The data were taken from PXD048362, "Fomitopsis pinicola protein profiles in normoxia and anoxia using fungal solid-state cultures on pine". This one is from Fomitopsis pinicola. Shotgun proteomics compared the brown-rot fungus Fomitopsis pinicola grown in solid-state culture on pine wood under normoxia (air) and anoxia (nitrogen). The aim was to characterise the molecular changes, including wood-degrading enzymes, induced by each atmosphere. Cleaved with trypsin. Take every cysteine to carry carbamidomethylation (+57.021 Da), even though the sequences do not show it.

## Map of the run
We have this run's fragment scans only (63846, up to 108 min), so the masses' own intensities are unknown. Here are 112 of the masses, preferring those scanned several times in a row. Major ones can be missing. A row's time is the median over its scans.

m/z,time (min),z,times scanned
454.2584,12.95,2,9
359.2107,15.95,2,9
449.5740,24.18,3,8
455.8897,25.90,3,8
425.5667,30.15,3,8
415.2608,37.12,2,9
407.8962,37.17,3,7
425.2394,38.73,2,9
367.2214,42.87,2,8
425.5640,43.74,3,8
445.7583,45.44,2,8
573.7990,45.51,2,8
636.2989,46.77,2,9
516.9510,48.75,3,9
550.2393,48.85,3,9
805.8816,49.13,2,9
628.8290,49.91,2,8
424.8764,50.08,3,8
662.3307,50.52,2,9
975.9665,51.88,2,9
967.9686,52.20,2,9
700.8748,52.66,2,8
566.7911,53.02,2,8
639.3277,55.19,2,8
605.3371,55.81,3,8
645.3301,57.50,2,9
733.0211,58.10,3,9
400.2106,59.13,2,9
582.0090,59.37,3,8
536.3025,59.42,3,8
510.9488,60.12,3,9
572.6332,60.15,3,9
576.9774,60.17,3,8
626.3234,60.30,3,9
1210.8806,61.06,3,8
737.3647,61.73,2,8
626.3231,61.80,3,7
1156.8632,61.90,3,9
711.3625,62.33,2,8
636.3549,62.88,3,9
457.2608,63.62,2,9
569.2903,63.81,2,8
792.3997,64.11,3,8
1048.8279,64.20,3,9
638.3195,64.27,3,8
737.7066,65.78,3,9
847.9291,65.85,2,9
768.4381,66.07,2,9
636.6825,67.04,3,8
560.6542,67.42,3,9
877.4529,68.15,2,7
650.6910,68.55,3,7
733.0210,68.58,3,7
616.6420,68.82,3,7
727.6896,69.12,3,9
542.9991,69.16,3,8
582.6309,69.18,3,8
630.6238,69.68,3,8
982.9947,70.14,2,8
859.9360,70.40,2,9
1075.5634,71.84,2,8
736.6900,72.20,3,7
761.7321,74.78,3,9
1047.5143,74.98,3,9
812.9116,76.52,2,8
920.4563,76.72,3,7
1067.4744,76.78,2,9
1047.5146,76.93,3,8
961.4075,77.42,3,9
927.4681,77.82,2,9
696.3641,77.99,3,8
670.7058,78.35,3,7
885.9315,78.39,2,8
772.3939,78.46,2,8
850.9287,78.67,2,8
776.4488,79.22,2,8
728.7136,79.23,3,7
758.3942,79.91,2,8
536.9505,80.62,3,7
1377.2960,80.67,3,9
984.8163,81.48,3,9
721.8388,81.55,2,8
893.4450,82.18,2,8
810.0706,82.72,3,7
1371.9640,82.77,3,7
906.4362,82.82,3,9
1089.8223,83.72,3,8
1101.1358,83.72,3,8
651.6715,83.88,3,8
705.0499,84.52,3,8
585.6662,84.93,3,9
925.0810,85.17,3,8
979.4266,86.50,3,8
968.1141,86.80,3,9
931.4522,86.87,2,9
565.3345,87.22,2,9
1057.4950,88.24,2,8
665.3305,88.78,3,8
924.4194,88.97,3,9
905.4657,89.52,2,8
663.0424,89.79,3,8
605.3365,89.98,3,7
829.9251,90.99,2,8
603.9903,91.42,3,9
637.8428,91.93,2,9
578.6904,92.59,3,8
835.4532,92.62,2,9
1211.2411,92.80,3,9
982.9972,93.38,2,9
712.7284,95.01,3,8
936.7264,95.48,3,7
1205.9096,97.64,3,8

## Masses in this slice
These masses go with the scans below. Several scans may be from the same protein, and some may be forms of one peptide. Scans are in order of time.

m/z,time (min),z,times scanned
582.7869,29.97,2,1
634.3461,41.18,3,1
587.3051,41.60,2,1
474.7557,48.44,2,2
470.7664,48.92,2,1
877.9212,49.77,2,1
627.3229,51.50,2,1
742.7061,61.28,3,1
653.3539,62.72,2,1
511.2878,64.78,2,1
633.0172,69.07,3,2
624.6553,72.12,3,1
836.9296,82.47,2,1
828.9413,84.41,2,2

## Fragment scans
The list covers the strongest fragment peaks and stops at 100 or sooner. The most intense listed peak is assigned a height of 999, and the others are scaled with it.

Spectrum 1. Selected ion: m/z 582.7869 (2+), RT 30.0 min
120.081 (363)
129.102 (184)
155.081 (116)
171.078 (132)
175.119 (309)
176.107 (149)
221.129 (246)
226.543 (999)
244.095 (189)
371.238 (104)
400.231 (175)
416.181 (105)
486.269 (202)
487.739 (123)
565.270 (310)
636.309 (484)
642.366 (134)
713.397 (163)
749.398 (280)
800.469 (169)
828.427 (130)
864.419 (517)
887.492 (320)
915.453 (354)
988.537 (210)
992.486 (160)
Proposed sequence: ATQDIAFNER
Certainty: 0.99
Runners-up: -
Protein: Mitochondrial escape protein 2 (FOMPIDRAFT_152526, S8E6E8, Fomitopsis schrenkii)
Assignments: 120.08 imm(F) | 155.08 b2-H2O | 175.12 y1 | 244.10 int(QD) | 416.18 b4 | 487.74 y8-H2O++ | 565.27 y4 | 636.31 y5 | 749.40 y6 | 864.42 y7 | 992.49 y8
Probable second peptide in the scan: FTSDAELPQR [z=2] - 400.23 y3 | 713.40 y6 | 828.43 y7 | 915.45 y8

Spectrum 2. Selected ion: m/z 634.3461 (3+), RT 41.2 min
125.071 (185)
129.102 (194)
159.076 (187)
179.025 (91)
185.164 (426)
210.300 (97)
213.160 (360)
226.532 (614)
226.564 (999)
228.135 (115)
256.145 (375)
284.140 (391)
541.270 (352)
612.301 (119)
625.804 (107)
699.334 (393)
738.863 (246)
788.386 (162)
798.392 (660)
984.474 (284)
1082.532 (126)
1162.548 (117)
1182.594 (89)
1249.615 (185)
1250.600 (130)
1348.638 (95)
Proposed sequence: VLIVGAVSSGEEKQVEEK
Certainty: 0.90
Runners-up: -
Protein: Mitochondrial escape protein 2 (FOMPIDRAFT_152526, S8E6E8, Fomitopsis schrenkii)
Assignments: 129.10 y1-H2O | 185.16 a2 | 213.16 b2 | 228.14 int(VGA) | 738.86 y14++ | 788.39 y15++ | 1162.55 y10 | 1249.62 y11 | 1348.64 y12

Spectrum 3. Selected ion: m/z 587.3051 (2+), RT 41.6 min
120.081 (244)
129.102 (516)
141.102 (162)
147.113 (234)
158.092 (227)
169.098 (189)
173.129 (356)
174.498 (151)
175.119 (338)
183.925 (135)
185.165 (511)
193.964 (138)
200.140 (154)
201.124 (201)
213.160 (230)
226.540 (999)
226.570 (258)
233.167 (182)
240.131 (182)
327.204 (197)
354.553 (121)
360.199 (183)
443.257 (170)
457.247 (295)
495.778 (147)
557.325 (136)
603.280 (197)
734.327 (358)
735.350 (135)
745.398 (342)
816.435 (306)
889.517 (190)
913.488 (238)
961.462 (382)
Proposed sequence: IVNLMAGDANR
Certainty: 0.99
Runners-up: -
Protein: Multidrug resistance-associated ABC transporter (FOMPIDRAFT_1136249, S8EUQ7, Fomitopsis schrenkii)
Assignments: 158.09 y1-NH3 | 175.12 y1 | 185.17 a2 | 213.16 b2 | 327.20 b3 | 360.20 y3 | 603.28 y6 | 734.33 y7 | 961.46 y9

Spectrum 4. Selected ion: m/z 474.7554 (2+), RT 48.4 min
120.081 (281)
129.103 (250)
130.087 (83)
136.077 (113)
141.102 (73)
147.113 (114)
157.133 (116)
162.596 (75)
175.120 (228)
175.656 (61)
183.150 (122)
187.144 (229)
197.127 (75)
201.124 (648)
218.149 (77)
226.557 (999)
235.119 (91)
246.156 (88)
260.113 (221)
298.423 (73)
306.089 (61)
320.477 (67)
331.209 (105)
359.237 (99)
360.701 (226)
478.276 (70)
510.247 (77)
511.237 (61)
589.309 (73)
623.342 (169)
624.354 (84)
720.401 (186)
Proposed sequence: DIPLEYAK
Certainty: 0.98
Runners-up: -
Protein: Mitochondrial import inner membrane translocase subunit TIM50 (FOMPIDRAFT_1022839, S8EGW2, Fomitopsis schrenkii)
Assignments: 129.10 y1-H2O | 130.09 y1-NH3 | 136.08 imm(Y) | 147.11 y1 | 201.12 a2 | 218.15 y2 | 360.70 y6++ | 510.25 y4 | 623.34 y5 | 720.40 y6

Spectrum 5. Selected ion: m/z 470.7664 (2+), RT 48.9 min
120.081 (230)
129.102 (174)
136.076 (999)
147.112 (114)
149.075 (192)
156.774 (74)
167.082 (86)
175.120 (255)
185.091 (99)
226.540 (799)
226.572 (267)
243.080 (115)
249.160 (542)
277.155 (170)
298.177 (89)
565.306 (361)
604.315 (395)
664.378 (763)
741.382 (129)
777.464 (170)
Proposed sequence: YLVYNLR
Certainty: 0.99
Runners-up: -
Protein: Cyclohydrolase (FOMPIDRAFT_1031947, S8FGM9, Fomitopsis schrenkii)
Assignments: 136.08 imm(Y) | 175.12 y1 | 249.16 a2 | 277.16 b2 | 565.31 y4 | 664.38 y5 | 777.46 y6

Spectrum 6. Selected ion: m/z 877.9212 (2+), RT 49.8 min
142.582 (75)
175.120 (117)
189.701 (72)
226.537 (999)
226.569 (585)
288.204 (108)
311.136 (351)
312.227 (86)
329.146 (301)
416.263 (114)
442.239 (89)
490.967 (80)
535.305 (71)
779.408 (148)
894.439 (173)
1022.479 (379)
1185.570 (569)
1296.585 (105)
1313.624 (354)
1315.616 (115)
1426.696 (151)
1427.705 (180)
Proposed sequence: EAQLQYQDEQAYIR
Certainty: 0.99
Runners-up: -
Protein: Mitochondrial import inner membrane translocase subunit TIM50 (FOMPIDRAFT_1022839, S8EGW2, Fomitopsis schrenkii)
Assignments: 175.12 y1 | 288.20 y2 | 311.14 b3-H2O | 329.15 b3 | 779.41 y6 | 894.44 y7 | 1022.48 y8 | 1185.57 y9 | 1296.59 y10-NH3 | 1313.62 y10 | 1426.70 y11 | 1427.71 y11 13C

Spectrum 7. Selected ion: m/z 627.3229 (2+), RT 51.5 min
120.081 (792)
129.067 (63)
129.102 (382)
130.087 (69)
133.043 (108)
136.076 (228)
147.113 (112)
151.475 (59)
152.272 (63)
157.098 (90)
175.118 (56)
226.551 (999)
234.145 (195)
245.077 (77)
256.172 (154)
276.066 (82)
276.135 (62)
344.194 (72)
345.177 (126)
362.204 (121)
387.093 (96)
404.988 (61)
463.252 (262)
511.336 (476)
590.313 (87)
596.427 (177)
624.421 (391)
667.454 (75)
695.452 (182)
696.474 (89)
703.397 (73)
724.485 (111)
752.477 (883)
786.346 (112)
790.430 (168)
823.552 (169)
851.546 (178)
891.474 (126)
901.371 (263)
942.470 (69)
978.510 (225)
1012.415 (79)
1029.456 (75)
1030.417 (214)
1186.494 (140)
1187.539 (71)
Proposed sequence: AGFSTSLSDQLK
Certainty: 0.99
Runners-up: -
Protein: Mitochondrial escape protein 2 (FOMPIDRAFT_152526, S8E6E8, Fomitopsis schrenkii)
Assignments: 120.08 imm(F) | 129.07 b2 | 129.10 y1-H2O | 130.09 y1-NH3 | 147.11 y1 | 276.14 b3 | 590.31 y5 | 703.40 y6 | 790.43 y7 | 891.47 y8 | 978.51 y9
Probable second peptide in the scan: RLLQLAGVEDCYTQSK [z=3] - 234.15 y2 | 362.20 y3 | 463.25 y4 | 511.34 b4 | 624.42 b5 | 695.45 b6 | 752.48 b7 | 786.35 y6 | 851.55 b8 | 901.37 y7 | 1030.42 y8

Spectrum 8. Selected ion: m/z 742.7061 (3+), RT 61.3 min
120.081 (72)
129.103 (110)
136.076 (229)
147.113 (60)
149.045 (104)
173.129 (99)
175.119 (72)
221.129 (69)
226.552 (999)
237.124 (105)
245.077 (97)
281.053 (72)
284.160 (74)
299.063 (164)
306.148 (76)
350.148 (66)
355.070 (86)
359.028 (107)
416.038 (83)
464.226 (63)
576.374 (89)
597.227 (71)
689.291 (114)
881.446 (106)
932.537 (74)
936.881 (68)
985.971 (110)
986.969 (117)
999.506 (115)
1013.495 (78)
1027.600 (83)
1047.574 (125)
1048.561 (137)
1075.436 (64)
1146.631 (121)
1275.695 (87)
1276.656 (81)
Proposed sequence: ISTYLDEEEVDEQVSTLKK
Certainty: 0.90
Runners-up: -
Protein: Multidrug resistance-associated ABC transporter (FOMPIDRAFT_1136249, S8EUQ7, Fomitopsis schrenkii)
Assignments: 129.10 y1-H2O | 136.08 imm(Y) | 147.11 y1 | 173.13 a2 | 284.16 b3-H2O | 576.37 y5 | 881.45 y15++ | 932.54 y8 | 1013.50 y17++ | 1047.57 y9 | 1146.63 y10 | 1275.70 y11

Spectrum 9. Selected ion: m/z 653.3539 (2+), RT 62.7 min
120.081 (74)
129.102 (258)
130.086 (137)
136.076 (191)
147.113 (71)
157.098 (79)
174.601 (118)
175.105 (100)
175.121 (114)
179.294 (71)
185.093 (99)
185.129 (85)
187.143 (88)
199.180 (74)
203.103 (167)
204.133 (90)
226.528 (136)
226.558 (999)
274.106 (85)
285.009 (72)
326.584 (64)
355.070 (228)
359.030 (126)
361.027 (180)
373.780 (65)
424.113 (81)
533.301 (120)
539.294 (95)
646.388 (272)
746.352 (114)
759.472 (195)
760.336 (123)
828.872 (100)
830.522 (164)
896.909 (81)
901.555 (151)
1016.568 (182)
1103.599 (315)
Proposed sequence: TTSDAALLSSLAR
Certainty: 0.99
Runners-up: -
Protein: Mitochondrial escape protein 2 (FOMPIDRAFT_152526, S8E6E8, Fomitopsis schrenkii)
Assignments: 175.11 a2 | 175.12 y1 | 185.09 b2-H2O | 203.10 b2 | 533.30 y5 | 646.39 y6 | 759.47 y7 | 830.52 y8 | 901.56 y9 | 1016.57 y10 | 1103.60 y11

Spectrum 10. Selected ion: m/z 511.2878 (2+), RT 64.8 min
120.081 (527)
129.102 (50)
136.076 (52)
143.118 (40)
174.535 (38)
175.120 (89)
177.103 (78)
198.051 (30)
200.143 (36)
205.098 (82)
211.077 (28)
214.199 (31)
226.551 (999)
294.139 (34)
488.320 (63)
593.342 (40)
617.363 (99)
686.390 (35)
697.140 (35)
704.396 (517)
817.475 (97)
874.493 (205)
Proposed sequence: FGISESLLR
Certainty: 0.99
Runners-up: -
Protein: Cyclohydrolase (FOMPIDRAFT_1031947, S8FGM9, Fomitopsis schrenkii)
Assignments: 120.08 imm(F) | 175.12 y1 | 177.10 a2 | 205.10 b2 | 488.32 y4 | 617.36 y5 | 686.39 y6-H2O | 704.40 y6 | 817.48 y7 | 874.49 y8

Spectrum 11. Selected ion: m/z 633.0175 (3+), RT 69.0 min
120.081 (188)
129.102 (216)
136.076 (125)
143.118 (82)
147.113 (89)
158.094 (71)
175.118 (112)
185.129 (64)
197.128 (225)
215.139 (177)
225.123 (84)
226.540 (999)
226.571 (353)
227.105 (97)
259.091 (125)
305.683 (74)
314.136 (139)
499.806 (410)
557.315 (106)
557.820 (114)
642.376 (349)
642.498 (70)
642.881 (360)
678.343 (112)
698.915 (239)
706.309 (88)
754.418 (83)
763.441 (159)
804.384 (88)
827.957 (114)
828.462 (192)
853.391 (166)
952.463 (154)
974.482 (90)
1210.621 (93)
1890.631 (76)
Proposed sequence: ELEELGLDVRPSIAVTR
Certainty: 0.90
Runners-up: -
Protein: Cyclohydrolase (FOMPIDRAFT_1031947, S8FGM9, Fomitopsis schrenkii)
Assignments: 158.09 y1-NH3 | 175.12 y1 | 215.14 a2 | 225.12 b2-H2O | 499.81 y9++ | 557.32 y10++ | 557.82 y10++ 13C | 642.38 y12++ | 642.88 y12++ 13C | 698.92 y13++ | 763.44 y14++ | 827.96 y15++ | 828.46 y15++ 13C

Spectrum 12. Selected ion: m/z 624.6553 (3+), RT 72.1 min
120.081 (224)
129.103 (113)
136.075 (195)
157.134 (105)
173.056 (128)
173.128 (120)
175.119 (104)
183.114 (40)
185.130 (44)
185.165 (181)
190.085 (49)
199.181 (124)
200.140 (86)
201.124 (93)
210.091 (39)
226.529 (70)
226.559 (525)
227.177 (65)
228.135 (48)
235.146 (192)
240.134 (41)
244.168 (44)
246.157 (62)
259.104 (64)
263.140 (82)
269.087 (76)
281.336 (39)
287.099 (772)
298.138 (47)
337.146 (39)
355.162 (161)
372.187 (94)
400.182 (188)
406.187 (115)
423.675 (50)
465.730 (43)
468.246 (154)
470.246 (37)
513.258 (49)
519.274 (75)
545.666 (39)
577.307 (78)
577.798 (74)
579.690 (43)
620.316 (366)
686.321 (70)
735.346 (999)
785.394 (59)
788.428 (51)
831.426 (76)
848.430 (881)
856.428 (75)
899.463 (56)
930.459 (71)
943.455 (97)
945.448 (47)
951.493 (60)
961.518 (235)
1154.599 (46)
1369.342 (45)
Proposed sequence: YVLLDDPLSAVDSHTAR
Certainty: 0.90
Runners-up: -
Protein: Multidrug resistance-associated ABC transporter (FOMPIDRAFT_1136249, S8EUQ7, Fomitopsis schrenkii)
Assignments: 136.08 imm(Y) | 175.12 y1 | 235.15 a2 | 246.16 y2 | 263.14 b2 | 577.31 y11++ | 686.32 y6 | 785.39 y7 | 856.43 y8 | 943.46 y9
Probable second peptide in the scan: DGNLLDTLCAR [z=2] - 173.06 b2 | 287.10 b3 | 400.18 b4 | 406.19 y3 | 519.27 y4 | 620.32 y5 | 735.35 y6 | 848.43 y7 | 961.52 y8

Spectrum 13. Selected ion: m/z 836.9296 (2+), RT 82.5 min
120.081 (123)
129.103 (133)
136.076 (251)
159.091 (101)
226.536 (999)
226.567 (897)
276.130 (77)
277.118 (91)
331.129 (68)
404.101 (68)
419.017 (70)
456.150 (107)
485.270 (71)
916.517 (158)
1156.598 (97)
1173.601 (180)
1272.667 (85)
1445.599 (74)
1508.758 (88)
Proposed sequence: NGQTVQEAIEDIVTR
Certainty: 0.60
Runners-up: -
Protein: Mitochondrial escape protein 2 (FOMPIDRAFT_152526, S8E6E8, Fomitopsis schrenkii), if the peptide is right
Assignments: 916.52 y8 | 1156.60 y10-NH3 | 1173.60 y10 | 1272.67 y11

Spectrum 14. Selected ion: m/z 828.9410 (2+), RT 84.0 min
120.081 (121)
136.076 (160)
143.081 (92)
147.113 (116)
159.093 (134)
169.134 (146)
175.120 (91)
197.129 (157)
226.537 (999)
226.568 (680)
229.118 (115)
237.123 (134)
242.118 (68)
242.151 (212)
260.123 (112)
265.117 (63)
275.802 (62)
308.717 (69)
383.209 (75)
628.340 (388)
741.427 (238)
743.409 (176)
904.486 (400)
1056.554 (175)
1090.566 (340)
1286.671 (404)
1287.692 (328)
Proposed sequence: AAVEPVWYLPGVAER
Certainty: 0.99
Runners-up: -
Protein: Cyclohydrolase (FOMPIDRAFT_1031947, S8FGM9, Fomitopsis schrenkii)
Assignments: 136.08 imm(Y) | 143.08 b2 | 159.09 imm(W) | 169.13 int(PV-CO) | 175.12 y1 | 197.13 int(PV) | 229.12 int(VE) | 242.15 b3 | 383.21 int(PVW) | 628.34 y6 | 741.43 y7 | 904.49 y8 | 1090.57 y9 | 1286.67 y11

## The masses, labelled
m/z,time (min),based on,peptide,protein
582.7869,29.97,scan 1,ATQDIAFNER,Mitochondrial escape protein 2 (S8E6E8)
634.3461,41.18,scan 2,VLIVGAVSSGEEKQVEEK,Mitochondrial escape protein 2 (S8E6E8)
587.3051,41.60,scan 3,IVNLMAGDANR,Multidrug resistance-associated ABC transporter (S8EUQ7)
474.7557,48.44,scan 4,DIPLEYAK,Mitochondrial import inner membrane translocase subunit TIM50 (S8EGW2)
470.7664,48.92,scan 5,YLVYNLR,Cyclohydrolase (S8FGM9)
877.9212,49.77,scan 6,EAQLQYQDEQAYIR,Mitochondrial import inner membrane translocase subunit TIM50 (S8EGW2)
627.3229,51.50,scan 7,AGFSTSLSDQLK,Mitochondrial escape protein 2 (S8E6E8)
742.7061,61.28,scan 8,ISTYLDEEEVDEQVSTLKK,Multidrug resistance-associated ABC transporter (S8EUQ7)
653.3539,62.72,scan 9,TTSDAALLSSLAR,Mitochondrial escape protein 2 (S8E6E8)
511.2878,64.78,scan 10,FGISESLLR,Cyclohydrolase (S8FGM9)
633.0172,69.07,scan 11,ELEELGLDVRPSIAVTR,Cyclohydrolase (S8FGM9)
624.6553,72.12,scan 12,YVLLDDPLSAVDSHTAR,Multidrug resistance-associated ABC transporter (S8EUQ7)
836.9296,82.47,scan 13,NGQTVQEAIEDIVTR (uncertain),"Mitochondrial escape protein 2 (S8E6E8), if the peptide is right"
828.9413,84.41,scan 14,AAVEPVWYLPGVAER,Cyclohydrolase (S8FGM9)

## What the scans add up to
- Scans 1, 2, 7 and 9: 4 peptides of Mitochondrial escape protein 2 (FOMPIDRAFT_152526, S8E6E8, Fomitopsis schrenkii). These scans cover residues 404-416, 446-457, 537-554 and 805-814 of its 884 residues. Scan 13 may belong here too.
- Scans 3, 8 and 12: 3 peptides of Multidrug resistance-associated ABC transporter (FOMPIDRAFT_1136249, S8EUQ7, Fomitopsis schrenkii). These scans cover residues 418-428, 610-628 and 854-870 of its 1683 residues.
- Scans 4 and 6: 2 peptides of Mitochondrial import inner membrane translocase subunit TIM50 (FOMPIDRAFT_1022839, S8EGW2, Fomitopsis schrenkii). These scans cover residues 238-245 and 297-310 of its 376 residues.
- Scans 5, 10, 11 and 14: 4 peptides of Cyclohydrolase (FOMPIDRAFT_1031947, S8FGM9, Fomitopsis schrenkii). These scans cover residues 221-237, 288-311 and 419-425 of its 539 residues.